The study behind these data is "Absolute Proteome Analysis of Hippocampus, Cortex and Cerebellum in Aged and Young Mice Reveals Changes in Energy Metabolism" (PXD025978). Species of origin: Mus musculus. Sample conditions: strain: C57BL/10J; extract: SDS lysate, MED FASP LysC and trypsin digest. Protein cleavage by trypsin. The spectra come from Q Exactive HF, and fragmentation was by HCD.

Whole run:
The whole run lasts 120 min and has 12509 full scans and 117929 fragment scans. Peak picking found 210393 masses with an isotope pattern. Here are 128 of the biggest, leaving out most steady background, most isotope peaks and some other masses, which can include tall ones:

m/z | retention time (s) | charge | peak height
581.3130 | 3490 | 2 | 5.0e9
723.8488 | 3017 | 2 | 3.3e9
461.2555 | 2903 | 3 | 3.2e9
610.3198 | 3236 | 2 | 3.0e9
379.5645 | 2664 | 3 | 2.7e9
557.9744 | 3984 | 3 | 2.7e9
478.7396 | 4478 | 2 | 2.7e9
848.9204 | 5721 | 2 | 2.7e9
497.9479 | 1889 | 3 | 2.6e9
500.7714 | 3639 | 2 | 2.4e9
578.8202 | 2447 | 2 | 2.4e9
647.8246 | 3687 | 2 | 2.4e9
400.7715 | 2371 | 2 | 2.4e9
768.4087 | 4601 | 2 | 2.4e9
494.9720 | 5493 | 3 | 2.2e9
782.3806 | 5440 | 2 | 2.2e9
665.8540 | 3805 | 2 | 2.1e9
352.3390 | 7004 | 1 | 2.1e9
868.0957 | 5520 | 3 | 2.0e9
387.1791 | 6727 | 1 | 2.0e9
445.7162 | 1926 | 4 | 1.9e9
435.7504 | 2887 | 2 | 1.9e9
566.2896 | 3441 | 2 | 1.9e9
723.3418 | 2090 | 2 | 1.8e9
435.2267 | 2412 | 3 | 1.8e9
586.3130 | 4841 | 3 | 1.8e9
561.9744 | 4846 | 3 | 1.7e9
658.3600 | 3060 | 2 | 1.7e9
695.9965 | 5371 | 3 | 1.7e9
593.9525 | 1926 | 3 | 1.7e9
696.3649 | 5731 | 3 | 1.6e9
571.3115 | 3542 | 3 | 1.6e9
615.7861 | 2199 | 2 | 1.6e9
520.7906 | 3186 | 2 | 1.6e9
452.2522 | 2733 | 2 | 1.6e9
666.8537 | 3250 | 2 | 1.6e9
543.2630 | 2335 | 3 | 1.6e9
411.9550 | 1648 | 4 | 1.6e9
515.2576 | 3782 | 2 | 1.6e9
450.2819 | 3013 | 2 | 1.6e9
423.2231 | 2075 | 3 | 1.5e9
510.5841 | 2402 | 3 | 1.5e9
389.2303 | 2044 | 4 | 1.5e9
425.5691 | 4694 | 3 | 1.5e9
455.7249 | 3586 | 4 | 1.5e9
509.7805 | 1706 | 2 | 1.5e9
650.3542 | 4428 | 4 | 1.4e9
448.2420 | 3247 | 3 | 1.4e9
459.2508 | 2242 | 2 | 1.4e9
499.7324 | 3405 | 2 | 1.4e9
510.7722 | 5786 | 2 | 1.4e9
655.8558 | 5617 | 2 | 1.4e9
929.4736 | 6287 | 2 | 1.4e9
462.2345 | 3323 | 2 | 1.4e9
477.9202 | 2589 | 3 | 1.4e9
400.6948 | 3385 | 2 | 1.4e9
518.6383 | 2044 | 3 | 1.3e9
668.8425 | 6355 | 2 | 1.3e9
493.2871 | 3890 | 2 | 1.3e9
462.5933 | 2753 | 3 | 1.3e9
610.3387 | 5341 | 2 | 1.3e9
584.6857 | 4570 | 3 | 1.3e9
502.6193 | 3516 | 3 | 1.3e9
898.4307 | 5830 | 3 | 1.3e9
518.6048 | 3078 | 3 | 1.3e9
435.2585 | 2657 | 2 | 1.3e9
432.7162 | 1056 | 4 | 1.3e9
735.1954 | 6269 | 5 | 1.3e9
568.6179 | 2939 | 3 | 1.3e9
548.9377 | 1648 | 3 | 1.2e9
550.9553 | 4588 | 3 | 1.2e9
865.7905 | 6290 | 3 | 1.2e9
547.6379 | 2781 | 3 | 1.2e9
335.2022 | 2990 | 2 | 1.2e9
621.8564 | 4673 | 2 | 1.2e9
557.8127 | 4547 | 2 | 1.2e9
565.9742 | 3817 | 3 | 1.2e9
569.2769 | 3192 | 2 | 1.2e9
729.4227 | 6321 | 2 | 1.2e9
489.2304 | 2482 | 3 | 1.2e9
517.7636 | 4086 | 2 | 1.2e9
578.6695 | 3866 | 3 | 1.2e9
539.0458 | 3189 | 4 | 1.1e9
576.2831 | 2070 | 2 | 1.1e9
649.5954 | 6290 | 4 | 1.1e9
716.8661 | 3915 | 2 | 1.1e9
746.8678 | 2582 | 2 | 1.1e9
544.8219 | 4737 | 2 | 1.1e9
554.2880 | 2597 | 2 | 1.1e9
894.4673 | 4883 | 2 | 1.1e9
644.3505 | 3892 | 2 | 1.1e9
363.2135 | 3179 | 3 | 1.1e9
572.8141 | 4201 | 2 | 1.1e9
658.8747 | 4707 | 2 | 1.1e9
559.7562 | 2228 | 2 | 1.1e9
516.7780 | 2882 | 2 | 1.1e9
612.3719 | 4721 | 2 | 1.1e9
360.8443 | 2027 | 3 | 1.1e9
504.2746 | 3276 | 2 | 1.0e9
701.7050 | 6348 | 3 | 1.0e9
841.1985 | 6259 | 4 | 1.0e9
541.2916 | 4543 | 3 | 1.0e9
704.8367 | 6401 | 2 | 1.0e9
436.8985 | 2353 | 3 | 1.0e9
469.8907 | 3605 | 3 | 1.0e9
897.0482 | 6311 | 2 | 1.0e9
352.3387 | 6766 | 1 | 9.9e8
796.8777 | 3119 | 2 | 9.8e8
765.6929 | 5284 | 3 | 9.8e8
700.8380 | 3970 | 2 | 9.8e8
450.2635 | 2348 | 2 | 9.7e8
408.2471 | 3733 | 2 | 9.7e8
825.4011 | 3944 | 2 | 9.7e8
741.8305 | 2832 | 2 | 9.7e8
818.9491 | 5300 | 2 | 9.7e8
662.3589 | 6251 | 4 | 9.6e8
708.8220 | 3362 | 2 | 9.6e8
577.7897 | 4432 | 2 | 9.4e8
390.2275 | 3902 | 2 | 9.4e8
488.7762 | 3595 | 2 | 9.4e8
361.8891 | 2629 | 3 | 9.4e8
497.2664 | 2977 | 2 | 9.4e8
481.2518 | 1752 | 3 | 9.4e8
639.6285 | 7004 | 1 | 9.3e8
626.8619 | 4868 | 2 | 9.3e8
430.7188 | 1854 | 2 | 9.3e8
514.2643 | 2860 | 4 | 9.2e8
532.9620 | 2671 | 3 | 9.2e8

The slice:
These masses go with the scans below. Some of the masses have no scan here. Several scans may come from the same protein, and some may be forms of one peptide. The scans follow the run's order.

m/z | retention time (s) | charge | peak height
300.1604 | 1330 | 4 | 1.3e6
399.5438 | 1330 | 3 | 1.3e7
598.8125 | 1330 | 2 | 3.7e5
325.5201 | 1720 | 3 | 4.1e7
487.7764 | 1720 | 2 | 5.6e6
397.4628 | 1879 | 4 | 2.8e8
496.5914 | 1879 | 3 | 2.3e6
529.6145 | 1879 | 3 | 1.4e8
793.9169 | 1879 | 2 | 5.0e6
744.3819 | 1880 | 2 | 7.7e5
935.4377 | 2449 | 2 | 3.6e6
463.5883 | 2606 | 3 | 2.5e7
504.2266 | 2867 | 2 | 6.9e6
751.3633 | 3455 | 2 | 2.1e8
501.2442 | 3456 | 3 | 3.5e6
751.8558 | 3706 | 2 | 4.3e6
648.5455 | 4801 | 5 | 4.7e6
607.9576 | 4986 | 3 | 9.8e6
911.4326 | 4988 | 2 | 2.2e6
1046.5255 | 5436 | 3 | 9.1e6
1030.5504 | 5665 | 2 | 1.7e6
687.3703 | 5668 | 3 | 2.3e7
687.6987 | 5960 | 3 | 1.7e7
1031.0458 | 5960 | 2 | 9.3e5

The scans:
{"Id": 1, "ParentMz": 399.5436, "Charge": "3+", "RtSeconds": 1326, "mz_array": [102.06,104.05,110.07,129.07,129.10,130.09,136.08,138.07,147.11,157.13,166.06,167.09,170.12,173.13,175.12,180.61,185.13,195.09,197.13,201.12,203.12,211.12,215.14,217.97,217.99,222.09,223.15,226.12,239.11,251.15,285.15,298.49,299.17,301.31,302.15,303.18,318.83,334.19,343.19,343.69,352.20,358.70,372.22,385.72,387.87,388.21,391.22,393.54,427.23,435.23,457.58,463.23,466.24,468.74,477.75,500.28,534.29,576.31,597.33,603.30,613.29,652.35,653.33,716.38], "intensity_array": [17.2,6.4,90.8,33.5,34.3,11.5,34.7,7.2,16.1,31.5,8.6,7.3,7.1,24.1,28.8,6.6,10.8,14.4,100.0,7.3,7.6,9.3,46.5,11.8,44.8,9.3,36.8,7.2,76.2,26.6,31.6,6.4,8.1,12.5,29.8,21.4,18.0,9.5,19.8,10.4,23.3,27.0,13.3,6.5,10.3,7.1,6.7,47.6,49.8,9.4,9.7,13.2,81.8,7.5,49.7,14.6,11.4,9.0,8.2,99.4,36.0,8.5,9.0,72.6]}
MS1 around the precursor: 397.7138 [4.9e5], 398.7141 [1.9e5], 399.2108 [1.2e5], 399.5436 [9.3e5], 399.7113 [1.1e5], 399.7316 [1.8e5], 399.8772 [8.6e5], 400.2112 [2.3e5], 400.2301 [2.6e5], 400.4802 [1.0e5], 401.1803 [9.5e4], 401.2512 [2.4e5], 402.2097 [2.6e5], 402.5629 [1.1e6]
Interpretation: EITHIHYQR
Confidence in the match: 99%
Protein: Contactin-1 (Cntn1, P12960)
Fragment ions:
m/z 102.06: a1
m/z 110.07: Imm-H
m/z 136.08: Imm-Y
m/z 175.12: y1
m/z 211.12: int TH-28
m/z 215.14: a2
m/z 223.15: int HI-28
m/z 239.11: int TH
m/z 251.15: int HI
m/z 285.15: y6^3+
m/z 302.15: y4^2+
m/z 303.18: y2
m/z 318.83: y7^3+
m/z 334.19: int ITH-18
m/z 352.20: int ITH
m/z 358.70: y5^2+
m/z 388.21: int HIH
m/z 393.54: prec-18^3+
m/z 427.23: y6^2+
m/z 463.23: b4-18
m/z 466.24: y3
m/z 468.74: y7-18^2+
m/z 477.75: y7^2+
m/z 534.29: y8^2+
m/z 576.31: b5-18
m/z 603.30: y4
m/z 716.38: y5

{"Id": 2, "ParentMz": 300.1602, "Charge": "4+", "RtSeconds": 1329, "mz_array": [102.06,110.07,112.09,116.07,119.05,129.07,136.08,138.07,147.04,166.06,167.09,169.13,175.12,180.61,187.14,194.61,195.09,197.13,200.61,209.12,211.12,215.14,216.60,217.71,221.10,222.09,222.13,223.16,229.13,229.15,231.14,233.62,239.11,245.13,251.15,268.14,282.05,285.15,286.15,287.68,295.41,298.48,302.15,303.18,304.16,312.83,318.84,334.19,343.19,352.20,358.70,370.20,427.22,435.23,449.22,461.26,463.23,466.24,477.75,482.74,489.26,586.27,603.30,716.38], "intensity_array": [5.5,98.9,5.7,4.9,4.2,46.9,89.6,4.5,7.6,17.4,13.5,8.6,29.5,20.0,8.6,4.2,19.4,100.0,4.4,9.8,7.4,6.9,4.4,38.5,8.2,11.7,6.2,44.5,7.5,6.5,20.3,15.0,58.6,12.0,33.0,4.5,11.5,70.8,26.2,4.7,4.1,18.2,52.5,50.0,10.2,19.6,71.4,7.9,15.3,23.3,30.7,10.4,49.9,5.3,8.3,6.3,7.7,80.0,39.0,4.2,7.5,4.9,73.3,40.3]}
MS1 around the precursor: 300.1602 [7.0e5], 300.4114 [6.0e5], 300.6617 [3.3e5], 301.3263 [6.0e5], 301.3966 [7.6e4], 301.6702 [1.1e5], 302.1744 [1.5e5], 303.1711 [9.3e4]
Interpretation: EITHIHYQR at M+1
Confidence in the match: 99%
Protein: Contactin-1 (Cntn1, P12960)
Fragment ions:
m/z 102.06: a1
m/z 110.07: Imm-H
m/z 112.09: Imm-R-17
m/z 136.08: Imm-Y
m/z 175.12: y1
m/z 211.12: int TH-28
m/z 215.14: a2
m/z 221.10: int TH-18
m/z 223.16: int HI-28
m/z 233.62: y3^2+
m/z 239.11: int TH
m/z 251.15: int HI
m/z 285.15: y6^3+
m/z 286.15: y2-17
m/z 295.41: prec-18^4+
m/z 302.15: y4^2+
m/z 303.18: y2
m/z 318.84: y7^3+
m/z 334.19: int ITH-18
m/z 352.20: int ITH
m/z 358.70: y5^2+
m/z 427.22: y6^2+
m/z 449.22: y3-17
m/z 463.23: b4-18
m/z 466.24: y3
m/z 477.75: y7^2+
m/z 489.26: int THIH
m/z 586.27: y4-17
m/z 603.30: y4
m/z 716.38: y5

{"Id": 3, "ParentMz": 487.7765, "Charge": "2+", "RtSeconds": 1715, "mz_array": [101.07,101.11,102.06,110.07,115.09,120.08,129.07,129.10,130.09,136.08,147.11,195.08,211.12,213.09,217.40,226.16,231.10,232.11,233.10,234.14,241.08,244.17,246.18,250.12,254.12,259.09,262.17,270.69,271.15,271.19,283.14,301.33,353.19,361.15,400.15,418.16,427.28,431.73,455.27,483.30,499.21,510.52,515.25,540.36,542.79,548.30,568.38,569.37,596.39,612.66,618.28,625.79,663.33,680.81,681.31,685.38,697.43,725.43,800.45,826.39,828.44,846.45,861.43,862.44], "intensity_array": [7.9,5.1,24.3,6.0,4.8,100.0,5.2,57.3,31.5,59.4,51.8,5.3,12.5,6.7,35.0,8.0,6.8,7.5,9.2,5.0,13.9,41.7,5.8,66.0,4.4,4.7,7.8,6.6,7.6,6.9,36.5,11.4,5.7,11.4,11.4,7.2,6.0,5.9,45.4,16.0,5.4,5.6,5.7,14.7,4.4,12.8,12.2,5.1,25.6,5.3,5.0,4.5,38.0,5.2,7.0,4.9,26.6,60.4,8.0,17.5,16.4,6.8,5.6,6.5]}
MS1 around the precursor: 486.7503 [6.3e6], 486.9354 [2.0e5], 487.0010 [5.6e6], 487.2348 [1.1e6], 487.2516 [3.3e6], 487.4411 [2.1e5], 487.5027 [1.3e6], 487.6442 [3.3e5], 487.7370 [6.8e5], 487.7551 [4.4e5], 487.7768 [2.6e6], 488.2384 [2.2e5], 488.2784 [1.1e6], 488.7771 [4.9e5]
Interpretation: GGRVIIECK
Confidence in the match: 99%
Protein: Contactin-1 (Cntn1, P12960)
Fragment ions:
m/z 101.11: Imm-K
m/z 102.06: Imm-E
m/z 129.10: y1-18
m/z 130.09: y1-17
m/z 147.11: y1
m/z 232.11: y2-18
m/z 233.10: y2-17
m/z 250.12: y2
m/z 254.12: b3-17
m/z 271.15: b3
m/z 353.19: b4-17
m/z 361.15: y3-18
m/z 483.30: b5
m/z 596.39: b6
m/z 697.43: a7
m/z 725.43: b7
m/z 800.45: a8
m/z 828.44: b8

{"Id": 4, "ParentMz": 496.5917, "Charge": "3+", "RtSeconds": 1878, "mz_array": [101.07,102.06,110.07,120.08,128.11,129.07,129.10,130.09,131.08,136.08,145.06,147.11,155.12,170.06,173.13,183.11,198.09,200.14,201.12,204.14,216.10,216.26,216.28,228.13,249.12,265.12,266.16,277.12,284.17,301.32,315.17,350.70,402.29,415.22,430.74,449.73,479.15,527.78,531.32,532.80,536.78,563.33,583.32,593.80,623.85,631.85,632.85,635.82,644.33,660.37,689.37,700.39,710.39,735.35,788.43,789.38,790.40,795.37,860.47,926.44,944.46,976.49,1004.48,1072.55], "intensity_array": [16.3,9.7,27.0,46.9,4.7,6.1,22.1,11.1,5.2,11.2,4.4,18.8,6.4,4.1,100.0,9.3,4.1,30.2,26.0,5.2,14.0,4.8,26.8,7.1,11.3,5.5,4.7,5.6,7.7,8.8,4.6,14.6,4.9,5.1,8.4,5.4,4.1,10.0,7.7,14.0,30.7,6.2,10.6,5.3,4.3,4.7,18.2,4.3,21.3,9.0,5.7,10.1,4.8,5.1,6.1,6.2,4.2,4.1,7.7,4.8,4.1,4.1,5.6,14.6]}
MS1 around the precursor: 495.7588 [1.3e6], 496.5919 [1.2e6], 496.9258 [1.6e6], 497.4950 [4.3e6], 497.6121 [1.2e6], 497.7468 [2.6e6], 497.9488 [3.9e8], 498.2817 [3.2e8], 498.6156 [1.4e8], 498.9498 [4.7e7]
Interpretation: TVTNPDTGRYVHK
Confidence in the match: 99%
Protein: Contactin-1 (Cntn1, P12960)
Fragment ions:
m/z 110.07: Imm-H
m/z 129.10: y1-18
m/z 130.09: y1-17
m/z 136.08: Imm-Y
m/z 147.11: y1
m/z 173.13: a2
m/z 183.11: b2-18
m/z 198.09: int TN-18
m/z 201.12: b2
m/z 216.10: int TN
m/z 266.16: y2-18
m/z 284.17: y2
m/z 315.17: int VTN
m/z 430.74: y7^2+
m/z 527.78: y9-18^2+
m/z 536.78: y9^2+
m/z 593.80: y10^2+
m/z 644.33: y11^2+
m/z 860.47: y7
m/z 1072.55: y9

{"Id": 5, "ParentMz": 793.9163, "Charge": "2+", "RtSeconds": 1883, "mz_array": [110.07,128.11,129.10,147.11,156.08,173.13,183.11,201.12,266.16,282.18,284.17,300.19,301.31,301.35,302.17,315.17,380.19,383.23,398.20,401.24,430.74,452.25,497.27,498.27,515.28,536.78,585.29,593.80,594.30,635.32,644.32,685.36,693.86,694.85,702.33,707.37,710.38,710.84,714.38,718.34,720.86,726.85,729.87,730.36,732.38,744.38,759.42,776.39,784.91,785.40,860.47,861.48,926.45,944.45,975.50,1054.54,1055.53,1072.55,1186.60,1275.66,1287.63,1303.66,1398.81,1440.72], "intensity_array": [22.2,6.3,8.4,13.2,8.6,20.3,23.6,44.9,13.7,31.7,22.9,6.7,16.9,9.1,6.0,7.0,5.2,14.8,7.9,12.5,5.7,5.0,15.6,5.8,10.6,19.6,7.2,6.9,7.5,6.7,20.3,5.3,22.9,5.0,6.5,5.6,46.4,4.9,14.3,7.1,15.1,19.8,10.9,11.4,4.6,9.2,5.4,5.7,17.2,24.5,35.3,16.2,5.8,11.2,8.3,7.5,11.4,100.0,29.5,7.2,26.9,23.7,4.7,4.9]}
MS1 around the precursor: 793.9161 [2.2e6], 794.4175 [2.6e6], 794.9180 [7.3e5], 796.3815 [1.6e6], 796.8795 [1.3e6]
Against scan 4, the neutral mass is about 99.06 Da heavier. The two peak together, so the shorter may have broken off the longer in the ion source. Shared peaks include that scan's y1, y2, y7, y7^2+, y9, y9^2+, y10^2+ and y11^2+. Shifted by that mass: that scan's b2 to 300.19 (b3 here).
Interpretation: VTVTNPDTGRYVHK
Confidence in the match: 99%
Protein: Contactin-1 (Cntn1, P12960)
Fragment ions:
m/z 110.07: Imm-H
m/z 129.10: y1-18
m/z 147.11: y1
m/z 173.13: a2
m/z 183.11: b2-18
m/z 201.12: b2
m/z 266.16: y2-18
m/z 282.18: b3-18
m/z 284.17: y2
m/z 300.19: b3
m/z 302.17: int TVT
m/z 315.17: int VTN
m/z 383.23: b4-18
m/z 401.24: b4
m/z 430.74: y7^2+
m/z 497.27: b5-18
m/z 515.28: b5
m/z 536.78: y9^2+
m/z 585.29: y10-17^2+
m/z 593.80: y10^2+
m/z 594.30: y10^2+ 13C
m/z 635.32: y11-18^2+
m/z 644.32: y11^2+
m/z 693.86: y12^2+
m/z 720.86: b13^2+
m/z 744.38: y13^2+
m/z 759.42: y6
m/z 784.91: prec-18^2+
m/z 785.40: prec-17^2+
m/z 860.47: y7
m/z 975.50: y8
m/z 1054.54: y9-18
m/z 1055.53: y9-17
m/z 1072.55: y9
m/z 1186.60: y10
m/z 1275.66: a12
m/z 1287.63: y11
m/z 1303.66: b12
m/z 1440.72: b13

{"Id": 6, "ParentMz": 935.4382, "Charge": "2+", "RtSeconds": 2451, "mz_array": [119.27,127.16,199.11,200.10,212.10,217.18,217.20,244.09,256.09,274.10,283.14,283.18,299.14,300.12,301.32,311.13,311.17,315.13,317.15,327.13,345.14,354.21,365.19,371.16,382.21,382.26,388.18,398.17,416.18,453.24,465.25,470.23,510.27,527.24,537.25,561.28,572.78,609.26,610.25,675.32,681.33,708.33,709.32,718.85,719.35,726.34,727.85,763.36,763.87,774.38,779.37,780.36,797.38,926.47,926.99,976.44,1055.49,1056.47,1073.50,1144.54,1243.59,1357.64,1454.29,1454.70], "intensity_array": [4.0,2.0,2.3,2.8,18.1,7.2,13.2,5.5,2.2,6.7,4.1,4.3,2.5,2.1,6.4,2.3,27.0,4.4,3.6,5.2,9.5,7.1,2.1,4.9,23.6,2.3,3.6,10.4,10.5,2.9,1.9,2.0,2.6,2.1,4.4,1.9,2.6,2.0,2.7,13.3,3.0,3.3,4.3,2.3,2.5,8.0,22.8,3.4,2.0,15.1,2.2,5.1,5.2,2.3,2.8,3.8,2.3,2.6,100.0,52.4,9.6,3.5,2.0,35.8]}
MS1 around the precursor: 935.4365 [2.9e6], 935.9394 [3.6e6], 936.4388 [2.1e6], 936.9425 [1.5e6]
Interpretation: TDGAAPNVAPSDVGGGGGTNR
Confidence in the match: 99%
Protein: Contactin-1 (Cntn1, P12960)
Fragment ions:
m/z 200.10: int GAA
m/z 212.10: int PN
m/z 244.09: int DGA
m/z 256.09: b3-18
m/z 274.10: b3
m/z 283.14: int APN
m/z 300.12: int PSD
m/z 311.17: int PNV
m/z 315.13: int DGAA
m/z 317.15: a4
m/z 327.13: b4-18
m/z 345.14: b4
m/z 371.16: int APSD
m/z 382.21: int APNV
m/z 388.18: a5
m/z 398.17: b5-18
m/z 416.18: b5
m/z 537.25: y12^2+
m/z 561.28: y6
m/z 572.78: y13^2+
m/z 609.26: b7-18
m/z 610.25: b7-17
m/z 675.32: y8
m/z 708.33: b8-18
m/z 709.32: b8-17
m/z 718.85: y16-18^2+
m/z 719.35: y16-17^2+
m/z 726.34: b8
m/z 727.85: y16^2+
m/z 774.38: y9
m/z 779.37: b9-18
m/z 780.36: b9-17
m/z 797.38: b9
m/z 976.44: y11
m/z 1055.49: y12-18
m/z 1056.47: y12-17
m/z 1073.50: y12
m/z 1144.54: y13
m/z 1243.59: y14
m/z 1357.64: y15
m/z 1454.70: y16

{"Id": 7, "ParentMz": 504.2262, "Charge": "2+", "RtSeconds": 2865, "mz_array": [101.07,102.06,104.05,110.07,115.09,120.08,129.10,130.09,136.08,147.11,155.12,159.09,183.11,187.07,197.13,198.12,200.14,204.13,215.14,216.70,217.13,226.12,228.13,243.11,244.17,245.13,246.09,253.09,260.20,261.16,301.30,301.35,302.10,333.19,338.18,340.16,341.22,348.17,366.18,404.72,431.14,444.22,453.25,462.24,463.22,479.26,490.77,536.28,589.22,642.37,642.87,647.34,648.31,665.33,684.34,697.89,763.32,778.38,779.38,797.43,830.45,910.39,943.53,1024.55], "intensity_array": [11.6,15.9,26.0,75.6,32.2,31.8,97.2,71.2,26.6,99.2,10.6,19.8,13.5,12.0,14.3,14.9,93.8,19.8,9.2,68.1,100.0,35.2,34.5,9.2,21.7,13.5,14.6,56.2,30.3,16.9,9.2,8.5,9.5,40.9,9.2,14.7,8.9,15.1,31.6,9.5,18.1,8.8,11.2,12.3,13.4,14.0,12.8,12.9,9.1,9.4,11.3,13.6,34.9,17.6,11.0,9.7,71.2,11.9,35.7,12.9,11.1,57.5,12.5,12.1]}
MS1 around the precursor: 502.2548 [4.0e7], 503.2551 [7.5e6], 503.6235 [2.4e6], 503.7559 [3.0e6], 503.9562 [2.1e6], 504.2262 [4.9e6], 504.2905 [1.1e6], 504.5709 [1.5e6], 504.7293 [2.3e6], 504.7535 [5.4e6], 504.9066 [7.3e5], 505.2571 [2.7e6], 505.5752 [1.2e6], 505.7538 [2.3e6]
Interpretation: PFDGEEWK
Confidence in the match: 99%
Protein: Contactin-1 (Cntn1, P12960)
Fragment ions:
m/z 102.06: Imm-E
m/z 120.08: Imm-F
m/z 129.10: y1-18
m/z 130.09: y1-17
m/z 147.11: y1
m/z 159.09: Imm-W
m/z 217.13: a2
m/z 245.13: b2
m/z 302.10: int DGE
m/z 333.19: y2
m/z 431.14: int DGEE
m/z 444.22: y3-18
m/z 462.24: y3
m/z 648.31: y5
m/z 763.32: y6
m/z 910.39: y7

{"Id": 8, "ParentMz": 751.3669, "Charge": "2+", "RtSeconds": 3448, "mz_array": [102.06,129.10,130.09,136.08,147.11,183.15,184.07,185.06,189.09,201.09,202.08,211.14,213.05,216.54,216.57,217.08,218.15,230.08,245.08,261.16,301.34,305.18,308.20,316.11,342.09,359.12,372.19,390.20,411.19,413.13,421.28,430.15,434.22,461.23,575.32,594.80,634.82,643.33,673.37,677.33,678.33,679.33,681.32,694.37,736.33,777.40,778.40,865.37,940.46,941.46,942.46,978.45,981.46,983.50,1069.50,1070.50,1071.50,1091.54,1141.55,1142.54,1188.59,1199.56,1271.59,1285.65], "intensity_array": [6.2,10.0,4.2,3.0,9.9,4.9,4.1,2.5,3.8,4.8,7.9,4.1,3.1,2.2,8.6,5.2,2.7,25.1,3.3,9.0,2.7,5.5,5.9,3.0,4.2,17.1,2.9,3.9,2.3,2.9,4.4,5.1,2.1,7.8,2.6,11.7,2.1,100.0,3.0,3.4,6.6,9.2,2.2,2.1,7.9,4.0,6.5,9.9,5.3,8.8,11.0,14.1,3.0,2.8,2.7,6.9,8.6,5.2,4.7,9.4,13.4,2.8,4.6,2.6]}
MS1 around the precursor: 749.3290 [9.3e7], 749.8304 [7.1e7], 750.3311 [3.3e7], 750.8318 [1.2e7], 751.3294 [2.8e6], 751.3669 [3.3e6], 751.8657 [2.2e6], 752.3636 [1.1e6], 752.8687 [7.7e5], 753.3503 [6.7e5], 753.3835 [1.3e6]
Interpretation: TDPPIIEGNMESAK
Confidence in the match: 99%
Protein: Contactin-1 (Cntn1, P12960)
Fragment ions:
m/z 102.06: Imm-E
m/z 129.10: y1-18
m/z 130.09: y1-17
m/z 147.11: y1
m/z 183.15: int PI-28
m/z 189.09: a2
m/z 211.14: int PI
m/z 217.08: b2
m/z 218.15: y2
m/z 305.18: y3
m/z 308.20: int PPI
m/z 411.19: b4
m/z 421.28: int PPII
m/z 434.22: y4
m/z 594.80: y11^2+
m/z 643.33: y12^2+
m/z 736.33: y7
m/z 865.37: y8
m/z 978.45: y9
m/z 1091.54: y10
m/z 1188.59: y11
m/z 1285.65: y12

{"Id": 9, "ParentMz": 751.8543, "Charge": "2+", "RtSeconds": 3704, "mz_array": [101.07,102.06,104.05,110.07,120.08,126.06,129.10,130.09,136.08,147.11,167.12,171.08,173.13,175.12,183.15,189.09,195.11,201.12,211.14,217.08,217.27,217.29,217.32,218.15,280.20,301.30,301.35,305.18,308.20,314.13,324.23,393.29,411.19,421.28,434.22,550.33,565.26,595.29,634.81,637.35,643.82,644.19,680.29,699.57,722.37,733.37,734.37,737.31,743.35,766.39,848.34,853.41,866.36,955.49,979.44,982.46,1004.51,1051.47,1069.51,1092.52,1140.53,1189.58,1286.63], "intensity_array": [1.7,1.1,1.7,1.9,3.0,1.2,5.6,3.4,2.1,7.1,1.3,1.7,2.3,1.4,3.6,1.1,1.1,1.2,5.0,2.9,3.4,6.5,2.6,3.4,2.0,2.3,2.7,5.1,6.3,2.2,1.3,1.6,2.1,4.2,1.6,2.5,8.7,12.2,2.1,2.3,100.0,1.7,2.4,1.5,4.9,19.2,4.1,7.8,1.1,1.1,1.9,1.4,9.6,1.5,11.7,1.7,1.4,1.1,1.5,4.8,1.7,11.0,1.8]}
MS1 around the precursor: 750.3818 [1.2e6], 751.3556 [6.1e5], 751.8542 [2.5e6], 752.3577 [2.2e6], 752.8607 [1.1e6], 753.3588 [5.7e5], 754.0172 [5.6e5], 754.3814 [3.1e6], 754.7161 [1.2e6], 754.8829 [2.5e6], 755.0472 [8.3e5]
Relative to scan 8, the neutral mass is about 0.97 Da heavier. Shared peaks include scan 8's b2, b4, y1, y2, y3 and y4. Moved by the same mass: scan 8's y7 to 737.31, y8 to 866.36, y9 to 979.44, y10 to 1092.52, y11 to 1189.58.
Interpretation: TDPPIIEGN(deam)MESAK
Confidence in the match: 99%
Protein: Contactin-1 (Cntn1, P12960)
Fragment ions:
m/z 102.06: Imm-E
m/z 104.05: Imm-M
m/z 129.10: y1-18
m/z 130.09: y1-17
m/z 147.11: y1
m/z 167.12: int PP-28
m/z 183.15: int PI-28
m/z 189.09: a2
m/z 195.11: int PP
m/z 201.12: y2-17
m/z 211.14: int PI
m/z 217.08: b2
m/z 218.15: y2
m/z 305.18: y3
m/z 308.20: int PPI
m/z 314.13: b3
m/z 324.23: int PII
m/z 411.19: b4
m/z 421.28: int PPII
m/z 434.22: y4
m/z 550.33: int PPIIE
m/z 565.26: y5
m/z 595.29: y11^2+
m/z 634.81: y12-18^2+
m/z 637.35: b6
m/z 643.82: y12^2+
m/z 680.29: y6
m/z 737.31: y7
m/z 743.35: prec-17^2+
m/z 848.34: y8-18
m/z 866.36: y8
m/z 979.44: y9
m/z 1051.47: b10-18
m/z 1092.52: y10
m/z 1189.58: y11
m/z 1286.63: y12

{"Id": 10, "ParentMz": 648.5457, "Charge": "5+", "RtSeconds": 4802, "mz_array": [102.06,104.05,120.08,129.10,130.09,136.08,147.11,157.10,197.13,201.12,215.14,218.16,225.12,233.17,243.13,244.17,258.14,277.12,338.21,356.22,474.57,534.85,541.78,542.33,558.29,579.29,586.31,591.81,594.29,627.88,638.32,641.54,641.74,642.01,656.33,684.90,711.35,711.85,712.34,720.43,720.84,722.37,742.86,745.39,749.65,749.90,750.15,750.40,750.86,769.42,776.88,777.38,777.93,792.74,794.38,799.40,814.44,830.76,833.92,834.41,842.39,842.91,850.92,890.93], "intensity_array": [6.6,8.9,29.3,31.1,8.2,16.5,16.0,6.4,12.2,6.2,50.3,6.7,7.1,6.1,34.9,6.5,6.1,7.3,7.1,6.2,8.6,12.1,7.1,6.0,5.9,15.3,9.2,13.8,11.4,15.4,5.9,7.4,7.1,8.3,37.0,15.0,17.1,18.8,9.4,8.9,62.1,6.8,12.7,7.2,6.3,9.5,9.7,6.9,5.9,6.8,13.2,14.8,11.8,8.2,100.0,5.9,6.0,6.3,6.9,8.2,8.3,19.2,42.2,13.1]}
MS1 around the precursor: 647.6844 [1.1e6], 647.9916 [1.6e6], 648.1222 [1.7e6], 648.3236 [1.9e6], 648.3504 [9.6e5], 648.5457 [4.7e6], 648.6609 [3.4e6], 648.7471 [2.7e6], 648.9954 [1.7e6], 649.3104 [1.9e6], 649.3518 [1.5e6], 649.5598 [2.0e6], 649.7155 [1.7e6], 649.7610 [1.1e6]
Interpretation: EITHIHYQRNFMLDANGELLIRNAQLK at M+1
Confidence in the match: 55%
Could also be: EITHIHYQRN(deam)FMLDANGELLIRNAQLK (25%); EITHIHYQ(deam)RNFMLDANGELLIRNAQLK (10%)
A deamidated peptide is hard to tell from a heavier isotope of the unmodified one.
Protein: Contactin-1 (Cntn1, P12960)
Fragment ions for the first candidate:
m/z 102.06: a1
m/z 104.05: Imm-M
m/z 120.08: Imm-F
m/z 129.10: y1-18
m/z 130.09: y1-17
m/z 136.08: Imm-Y
m/z 147.11: y1
m/z 215.14: a2
m/z 225.12: b2-18
m/z 243.13: b2
m/z 338.21: int ELL-18
m/z 356.22: int ELL
m/z 534.85: y9^2+
m/z 627.88: y11^2+
m/z 638.32: b10-17^2+
m/z 684.90: y12^2+
m/z 711.35: b11-18^2+
m/z 711.85: b11-17^2+
m/z 769.42: y14-17^2+
m/z 776.88: b12-18^2+
m/z 777.38: b12-17^2+
m/z 777.93: y14^2+
m/z 799.40: b20^3+
m/z 890.93: b14-18^2+

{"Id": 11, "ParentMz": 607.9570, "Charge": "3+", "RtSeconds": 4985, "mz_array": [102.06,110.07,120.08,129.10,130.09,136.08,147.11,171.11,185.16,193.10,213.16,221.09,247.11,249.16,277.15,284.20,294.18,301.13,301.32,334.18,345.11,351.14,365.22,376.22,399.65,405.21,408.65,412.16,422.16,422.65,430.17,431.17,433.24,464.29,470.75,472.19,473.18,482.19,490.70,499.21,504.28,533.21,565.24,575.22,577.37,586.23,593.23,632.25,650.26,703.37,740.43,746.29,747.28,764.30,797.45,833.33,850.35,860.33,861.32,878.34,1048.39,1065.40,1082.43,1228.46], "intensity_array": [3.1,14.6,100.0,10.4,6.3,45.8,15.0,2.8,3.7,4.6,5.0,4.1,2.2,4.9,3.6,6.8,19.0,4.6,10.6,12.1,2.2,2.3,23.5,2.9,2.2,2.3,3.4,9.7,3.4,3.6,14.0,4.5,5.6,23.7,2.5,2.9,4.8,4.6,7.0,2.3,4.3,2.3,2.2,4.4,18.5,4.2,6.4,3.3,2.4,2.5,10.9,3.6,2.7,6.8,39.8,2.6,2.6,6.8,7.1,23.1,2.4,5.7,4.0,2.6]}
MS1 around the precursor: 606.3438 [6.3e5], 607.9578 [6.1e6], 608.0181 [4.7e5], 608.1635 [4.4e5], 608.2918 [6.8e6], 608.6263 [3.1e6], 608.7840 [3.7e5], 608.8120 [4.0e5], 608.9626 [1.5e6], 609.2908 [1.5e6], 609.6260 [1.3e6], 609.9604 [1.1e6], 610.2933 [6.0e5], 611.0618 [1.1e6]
Interpretation: EYHYGNNFGYIVAFK
Confidence in the match: 99%
Protein: Contactin-1 (Cntn1, P12960)
Fragment ions:
m/z 102.06: a1
m/z 110.07: Imm-H
m/z 120.08: Imm-F
m/z 129.10: y1-18
m/z 130.09: y1-17
m/z 136.08: Imm-Y
m/z 147.11: y1
m/z 171.11: int VA
m/z 185.16: int IV-28
m/z 193.10: int YG-28
m/z 213.16: int IV
m/z 221.09: int YG
m/z 277.15: y2-17
m/z 284.20: int IVA
m/z 294.18: y2
m/z 301.13: int YH
m/z 334.18: int GYI
m/z 365.22: y3
m/z 376.22: int YIV
m/z 412.16: b3-18
m/z 430.17: b3
m/z 433.24: int GYIV
m/z 464.29: y4
m/z 472.19: int HYGN
m/z 533.21: b9-17^2+
m/z 565.24: a4
m/z 575.22: b4-18
m/z 577.37: y5
m/z 593.23: b4
m/z 632.25: b5-18
m/z 650.26: b5
m/z 740.43: y6
m/z 746.29: b6-18
m/z 764.30: b6
m/z 797.45: y7
m/z 850.35: a7
m/z 860.33: b7-18
m/z 861.32: b7-18 13C
m/z 878.34: b7
m/z 1065.40: b9-17
m/z 1082.43: b9
m/z 1228.46: b10-17

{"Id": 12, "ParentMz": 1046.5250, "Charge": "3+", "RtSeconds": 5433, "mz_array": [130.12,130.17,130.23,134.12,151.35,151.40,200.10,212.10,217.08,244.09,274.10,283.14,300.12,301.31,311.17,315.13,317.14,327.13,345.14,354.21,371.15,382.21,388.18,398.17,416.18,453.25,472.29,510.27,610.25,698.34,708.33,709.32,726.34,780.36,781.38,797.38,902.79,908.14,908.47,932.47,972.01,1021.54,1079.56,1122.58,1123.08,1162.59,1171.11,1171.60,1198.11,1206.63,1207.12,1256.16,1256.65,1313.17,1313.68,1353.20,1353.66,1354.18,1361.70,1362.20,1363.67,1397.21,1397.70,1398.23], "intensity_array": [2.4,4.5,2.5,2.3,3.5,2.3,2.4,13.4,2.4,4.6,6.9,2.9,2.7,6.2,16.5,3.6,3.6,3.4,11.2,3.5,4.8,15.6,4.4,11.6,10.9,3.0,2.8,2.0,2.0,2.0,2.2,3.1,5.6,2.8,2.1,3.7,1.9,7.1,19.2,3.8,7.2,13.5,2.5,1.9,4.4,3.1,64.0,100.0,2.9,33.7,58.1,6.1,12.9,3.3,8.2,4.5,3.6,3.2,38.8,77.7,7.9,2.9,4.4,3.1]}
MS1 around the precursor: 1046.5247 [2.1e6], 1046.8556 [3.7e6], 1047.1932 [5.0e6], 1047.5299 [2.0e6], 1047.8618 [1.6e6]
Against scan 6, this peptide measures about 1267.69 Da heavier. Recurring here: that scan's b3, b4, b5, b8 and b9. Shifted by that mass, divided by the ion's charge: that scan's y12^2+ to 1171.11 (y23^2+ here), y13^2+ to 1206.63 (y24^2+ here), y16^2+ to 1361.70 (y27^2+ here).
Interpretation: TDGAAPNVAPSDVGGGGGTNRELTITWAPLSR
Confidence in the match: 90%
Protein: Contactin-1 (Cntn1, P12960)
Fragment ions:
m/z 200.10: int GAA
m/z 217.08: b2
m/z 244.09: int DGA
m/z 274.10: b3
m/z 283.14: int APN
m/z 300.12: int PSD
m/z 311.17: int PNV
m/z 315.13: int DGAA
m/z 317.14: a4
m/z 327.13: b4-18
m/z 345.14: b4
m/z 371.15: int APSD
m/z 382.21: int APNV
m/z 388.18: a5
m/z 398.17: b5-18
m/z 416.18: b5
m/z 472.29: y4
m/z 610.25: b7-17
m/z 698.34: a8
m/z 708.33: b8-18
m/z 709.32: b8-17
m/z 726.34: b8
m/z 797.38: b9
m/z 972.01: y19^2+
m/z 1021.54: y20^2+
m/z 1122.58: y22^2+
m/z 1123.08: y22^2+ 13C
m/z 1162.59: y23-17^2+
m/z 1171.11: y23^2+
m/z 1198.11: y24-17^2+
m/z 1206.63: y24^2+
m/z 1207.12: y24^2+ 13C
m/z 1256.16: y25^2+
m/z 1256.65: y25^2+ 13C
m/z 1313.17: y26^2+
m/z 1313.68: y26^2+ 13C
m/z 1353.20: y27-17^2+
m/z 1361.70: y27^2+
m/z 1362.20: y27^2+ 13C
m/z 1397.21: y28^2+

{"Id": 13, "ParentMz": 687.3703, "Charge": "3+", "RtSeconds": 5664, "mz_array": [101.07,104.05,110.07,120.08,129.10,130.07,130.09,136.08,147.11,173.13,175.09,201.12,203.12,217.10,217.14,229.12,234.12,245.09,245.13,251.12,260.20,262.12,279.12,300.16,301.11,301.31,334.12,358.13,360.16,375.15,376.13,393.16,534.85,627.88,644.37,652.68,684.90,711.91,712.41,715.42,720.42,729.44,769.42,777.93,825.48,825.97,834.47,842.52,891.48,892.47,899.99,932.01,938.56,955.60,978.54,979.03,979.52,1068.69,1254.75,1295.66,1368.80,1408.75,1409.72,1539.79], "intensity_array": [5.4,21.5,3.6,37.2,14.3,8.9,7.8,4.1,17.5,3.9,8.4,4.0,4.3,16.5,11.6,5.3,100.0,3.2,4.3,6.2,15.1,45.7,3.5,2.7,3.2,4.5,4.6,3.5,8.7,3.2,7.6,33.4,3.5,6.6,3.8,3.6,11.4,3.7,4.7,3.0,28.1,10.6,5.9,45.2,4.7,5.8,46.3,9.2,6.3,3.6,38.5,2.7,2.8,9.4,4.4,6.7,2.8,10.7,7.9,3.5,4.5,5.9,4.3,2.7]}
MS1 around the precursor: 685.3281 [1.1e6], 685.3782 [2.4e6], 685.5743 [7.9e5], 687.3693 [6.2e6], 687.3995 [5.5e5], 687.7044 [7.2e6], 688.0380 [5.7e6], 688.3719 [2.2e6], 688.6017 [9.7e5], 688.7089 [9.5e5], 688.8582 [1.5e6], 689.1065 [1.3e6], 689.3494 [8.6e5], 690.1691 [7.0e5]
Interpretation: NFMLDANGELLIRNAQLK
Confidence in the match: 99%
Protein: Contactin-1 (Cntn1, P12960)
Fragment ions:
m/z 101.07: Imm-Q
m/z 104.05: Imm-M
m/z 120.08: Imm-F
m/z 129.10: y1-18
m/z 130.09: y1-17
m/z 147.11: y1
m/z 201.12: int LD-28
m/z 217.14: int ML-28
m/z 229.12: int LD
m/z 234.12: a2
m/z 245.09: b2-17
m/z 245.13: int ML
m/z 251.12: int FM-28
m/z 260.20: y2
m/z 262.12: b2
m/z 279.12: int FM
m/z 300.16: int LDA
m/z 301.11: int DAN
m/z 360.16: int MLD
m/z 375.15: b3-18
m/z 376.13: b3-17
m/z 393.16: b3
m/z 534.85: y9^2+
m/z 627.88: y11^2+
m/z 684.90: y12^2+
m/z 711.91: y13-17^2+
m/z 712.41: y6-17
m/z 720.42: y13^2+
m/z 729.44: y6
m/z 769.42: y14-17^2+
m/z 777.93: y14^2+
m/z 825.97: y15-17^2+
m/z 834.47: y15^2+
m/z 842.52: y7
m/z 891.48: y16-17^2+
m/z 899.99: y16^2+
m/z 955.60: y8
m/z 1068.69: y9
m/z 1254.75: y11
m/z 1368.80: y12

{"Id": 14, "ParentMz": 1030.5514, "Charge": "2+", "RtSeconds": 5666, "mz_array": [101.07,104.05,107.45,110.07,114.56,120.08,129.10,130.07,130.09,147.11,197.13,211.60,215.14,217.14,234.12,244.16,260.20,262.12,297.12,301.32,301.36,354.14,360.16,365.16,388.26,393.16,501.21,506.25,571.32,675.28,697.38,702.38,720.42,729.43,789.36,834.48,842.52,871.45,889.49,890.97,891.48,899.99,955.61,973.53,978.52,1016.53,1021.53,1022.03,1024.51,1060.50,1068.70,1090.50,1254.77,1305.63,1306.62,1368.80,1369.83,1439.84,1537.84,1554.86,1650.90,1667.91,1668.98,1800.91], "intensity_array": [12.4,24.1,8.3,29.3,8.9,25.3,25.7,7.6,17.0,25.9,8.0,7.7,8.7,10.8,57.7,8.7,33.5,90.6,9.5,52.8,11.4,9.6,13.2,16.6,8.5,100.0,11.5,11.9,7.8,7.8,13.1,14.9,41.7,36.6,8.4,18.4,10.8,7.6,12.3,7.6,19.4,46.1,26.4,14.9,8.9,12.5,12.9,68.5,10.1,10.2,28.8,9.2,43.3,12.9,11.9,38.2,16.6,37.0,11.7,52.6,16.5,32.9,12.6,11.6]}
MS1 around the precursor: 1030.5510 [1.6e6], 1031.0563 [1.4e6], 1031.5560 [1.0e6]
The same neutral mass as scan 13, in a different charge state and at about the same time. Recurring here: scan 13's y7, y8, y9, y11, y12, y13^2+, y15^2+ and y16^2+.
Interpretation: NFMLDANGELLIRNAQLK
Confidence in the match: 99%
Protein: Contactin-1 (Cntn1, P12960)
Fragment ions:
m/z 101.07: Imm-Q
m/z 104.05: Imm-M
m/z 120.08: Imm-F
m/z 129.10: y1-18
m/z 130.09: y1-17
m/z 147.11: y1
m/z 234.12: a2
m/z 260.20: y2
m/z 262.12: b2
m/z 360.16: int MLD
m/z 365.16: a3
m/z 388.26: y3
m/z 393.16: b3
m/z 506.25: b4
m/z 675.28: b6-17
m/z 720.42: y13^2+
m/z 729.43: y6
m/z 834.48: y15^2+
m/z 842.52: y7
m/z 891.48: y16-17^2+
m/z 899.99: y16^2+
m/z 955.61: y8
m/z 973.53: y17^2+
m/z 1022.03: prec-17^2+
m/z 1068.70: y9
m/z 1254.77: y11
m/z 1368.80: y12
m/z 1439.84: y13
m/z 1537.84: y14-17
m/z 1554.86: y14
m/z 1650.90: y15-17
m/z 1667.91: y15
m/z 1800.91: b16

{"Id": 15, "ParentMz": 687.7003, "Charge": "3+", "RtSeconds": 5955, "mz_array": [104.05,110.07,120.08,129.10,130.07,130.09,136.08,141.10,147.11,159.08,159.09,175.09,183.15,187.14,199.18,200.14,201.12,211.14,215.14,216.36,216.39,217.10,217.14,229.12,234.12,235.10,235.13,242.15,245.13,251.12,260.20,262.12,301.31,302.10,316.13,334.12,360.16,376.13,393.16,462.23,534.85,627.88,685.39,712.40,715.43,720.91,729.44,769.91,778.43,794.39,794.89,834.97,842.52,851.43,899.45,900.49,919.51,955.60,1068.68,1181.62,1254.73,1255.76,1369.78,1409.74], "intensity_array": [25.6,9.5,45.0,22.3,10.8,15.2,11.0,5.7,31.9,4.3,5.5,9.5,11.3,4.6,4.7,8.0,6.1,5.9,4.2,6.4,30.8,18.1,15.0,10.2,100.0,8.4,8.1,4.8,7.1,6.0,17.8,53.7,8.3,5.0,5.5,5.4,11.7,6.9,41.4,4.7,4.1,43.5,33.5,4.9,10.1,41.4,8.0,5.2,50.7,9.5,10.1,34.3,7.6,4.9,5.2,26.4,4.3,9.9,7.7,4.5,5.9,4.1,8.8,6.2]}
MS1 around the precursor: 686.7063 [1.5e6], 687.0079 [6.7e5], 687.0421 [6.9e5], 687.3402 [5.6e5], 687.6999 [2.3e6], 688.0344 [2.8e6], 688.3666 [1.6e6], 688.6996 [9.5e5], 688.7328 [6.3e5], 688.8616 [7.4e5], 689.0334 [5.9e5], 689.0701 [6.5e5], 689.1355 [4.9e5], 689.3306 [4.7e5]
Relative to scan 13, the neutral mass is about 0.99 Da heavier. Recurring here: that scan's y1, y2, y6, y7, y8, y9, y9^2+ and y11^2+. Shifted by that mass, divided by the ion's charge: that scan's y12 to 1369.78, y12^2+ to 685.39, y13^2+ to 720.91, y14^2+ to 778.43, y15^2+ to 834.97.
Interpretation: NFMLDAN(deam)GELLIRNAQLK
Confidence in the match: 99%
Protein: Contactin-1 (Cntn1, P12960)
Fragment ions:
m/z 104.05: Imm-M
m/z 120.08: Imm-F
m/z 129.10: y1-18
m/z 130.09: y1-17
m/z 147.11: y1
m/z 201.12: int LD-28
m/z 217.14: int ML-28
m/z 229.12: int LD
m/z 234.12: a2
m/z 242.15: int QL
m/z 245.13: int ML
m/z 260.20: y2
m/z 262.12: b2
m/z 302.10: int DAN(deam)
m/z 360.16: int MLD
m/z 376.13: b3-17
m/z 393.16: b3
m/z 534.85: y9^2+
m/z 627.88: y11^2+
m/z 685.39: y12^2+
m/z 712.40: y13-17^2+
m/z 720.91: y13^2+
m/z 729.44: y6
m/z 769.91: y14-17^2+
m/z 778.43: y14^2+
m/z 834.97: y15^2+
m/z 842.52: y7
m/z 900.49: y16^2+
m/z 955.60: y8
m/z 1068.68: y9
m/z 1369.78: y12

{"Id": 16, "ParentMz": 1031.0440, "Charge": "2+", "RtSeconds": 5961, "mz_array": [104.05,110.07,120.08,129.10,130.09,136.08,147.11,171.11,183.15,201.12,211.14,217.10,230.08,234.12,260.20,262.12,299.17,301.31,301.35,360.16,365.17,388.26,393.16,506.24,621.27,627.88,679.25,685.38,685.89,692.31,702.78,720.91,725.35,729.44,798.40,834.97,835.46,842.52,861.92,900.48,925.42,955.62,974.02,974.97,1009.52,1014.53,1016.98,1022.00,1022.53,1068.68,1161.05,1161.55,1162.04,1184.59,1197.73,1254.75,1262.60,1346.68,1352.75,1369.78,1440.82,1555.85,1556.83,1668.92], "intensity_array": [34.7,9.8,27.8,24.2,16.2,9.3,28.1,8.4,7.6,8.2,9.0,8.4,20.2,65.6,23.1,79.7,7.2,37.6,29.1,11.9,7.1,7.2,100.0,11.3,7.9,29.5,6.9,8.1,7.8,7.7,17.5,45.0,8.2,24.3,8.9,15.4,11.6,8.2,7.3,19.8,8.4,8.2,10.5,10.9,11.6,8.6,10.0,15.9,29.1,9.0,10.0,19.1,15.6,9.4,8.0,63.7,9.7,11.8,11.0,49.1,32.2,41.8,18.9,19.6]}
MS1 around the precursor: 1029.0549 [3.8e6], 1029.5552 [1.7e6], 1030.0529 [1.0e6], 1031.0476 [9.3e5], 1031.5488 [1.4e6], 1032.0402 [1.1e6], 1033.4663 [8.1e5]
Same neutral mass as scan 15, at another charge and at about the same time. Shared peaks include that scan's y7, y9, y11^2+, y12, y12^2+, y13^2+, y15^2+ and y16^2+.
Interpretation: NFMLDAN(deam)GELLIRNAQLK
Confidence in the match: 99%
Protein: Contactin-1 (Cntn1, P12960)
Fragment ions:
m/z 104.05: Imm-M
m/z 120.08: Imm-F
m/z 129.10: y1-18
m/z 130.09: y1-17
m/z 147.11: y1
m/z 234.12: a2
m/z 260.20: y2
m/z 262.12: b2
m/z 360.16: int MLD
m/z 365.17: a3
m/z 388.26: y3
m/z 393.16: b3
m/z 506.24: b4
m/z 621.27: b5
m/z 627.88: y11^2+
m/z 685.38: y12^2+
m/z 692.31: b6
m/z 720.91: y13^2+
m/z 729.44: y6
m/z 834.97: y15^2+
m/z 842.52: y7
m/z 900.48: y16^2+
m/z 974.02: y17^2+
m/z 1022.53: prec-17^2+
m/z 1068.68: y9
m/z 1197.73: y10
m/z 1254.75: y11
m/z 1352.75: y12-17
m/z 1369.78: y12
m/z 1440.82: y13
m/z 1555.85: y14
m/z 1668.92: y15

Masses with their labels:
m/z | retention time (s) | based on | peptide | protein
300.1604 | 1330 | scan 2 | EITHIHYQR at M+1 | Cntn1
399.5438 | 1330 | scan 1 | EITHIHYQR | Cntn1
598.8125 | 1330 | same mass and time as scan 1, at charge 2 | EITHIHYQR | Cntn1
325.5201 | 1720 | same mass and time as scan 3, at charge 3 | GGRVIIECK | Cntn1
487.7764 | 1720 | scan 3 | GGRVIIECK | Cntn1
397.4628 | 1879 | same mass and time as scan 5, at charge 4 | VTVTNPDTGRYVHK | Cntn1
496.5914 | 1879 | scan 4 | TVTNPDTGRYVHK | Cntn1
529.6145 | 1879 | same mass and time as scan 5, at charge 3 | VTVTNPDTGRYVHK | Cntn1
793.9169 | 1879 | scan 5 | VTVTNPDTGRYVHK | Cntn1
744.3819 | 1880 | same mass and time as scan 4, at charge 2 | TVTNPDTGRYVHK | Cntn1
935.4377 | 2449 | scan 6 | TDGAAPNVAPSDVGGGGGTNR | Cntn1
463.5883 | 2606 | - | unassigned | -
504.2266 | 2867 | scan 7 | PFDGEEWK | Cntn1
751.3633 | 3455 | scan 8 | TDPPIIEGNMESAK | Cntn1
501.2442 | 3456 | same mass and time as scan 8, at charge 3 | TDPPIIEGNMESAK | Cntn1
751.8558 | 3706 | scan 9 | TDPPIIEGN(deam)MESAK | Cntn1
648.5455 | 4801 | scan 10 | EITHIHYQRNFMLDANGELLIRNAQLK at M+1 (uncertain) | Cntn1
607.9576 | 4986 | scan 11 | EYHYGNNFGYIVAFK | Cntn1
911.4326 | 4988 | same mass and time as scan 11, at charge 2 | EYHYGNNFGYIVAFK | Cntn1
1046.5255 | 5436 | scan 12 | TDGAAPNVAPSDVGGGGGTNRELTITWAPLSR | Cntn1
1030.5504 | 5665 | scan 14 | NFMLDANGELLIRNAQLK | Cntn1
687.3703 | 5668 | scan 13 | NFMLDANGELLIRNAQLK | Cntn1
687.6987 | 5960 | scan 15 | NFMLDAN(deam)GELLIRNAQLK | Cntn1
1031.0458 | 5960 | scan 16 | NFMLDAN(deam)GELLIRNAQLK | Cntn1

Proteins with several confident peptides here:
- Scans 1, 2, 3, 4, 5, 6, 7, 8, 9, 10, 11, 12, 13, 14, 15 and 16: 11 peptides of Contactin-1 (Cntn1, P12960). These scans cover residues 429-437, 552-578, 656-669, 703-757 and 759-772 of its 1020 residues.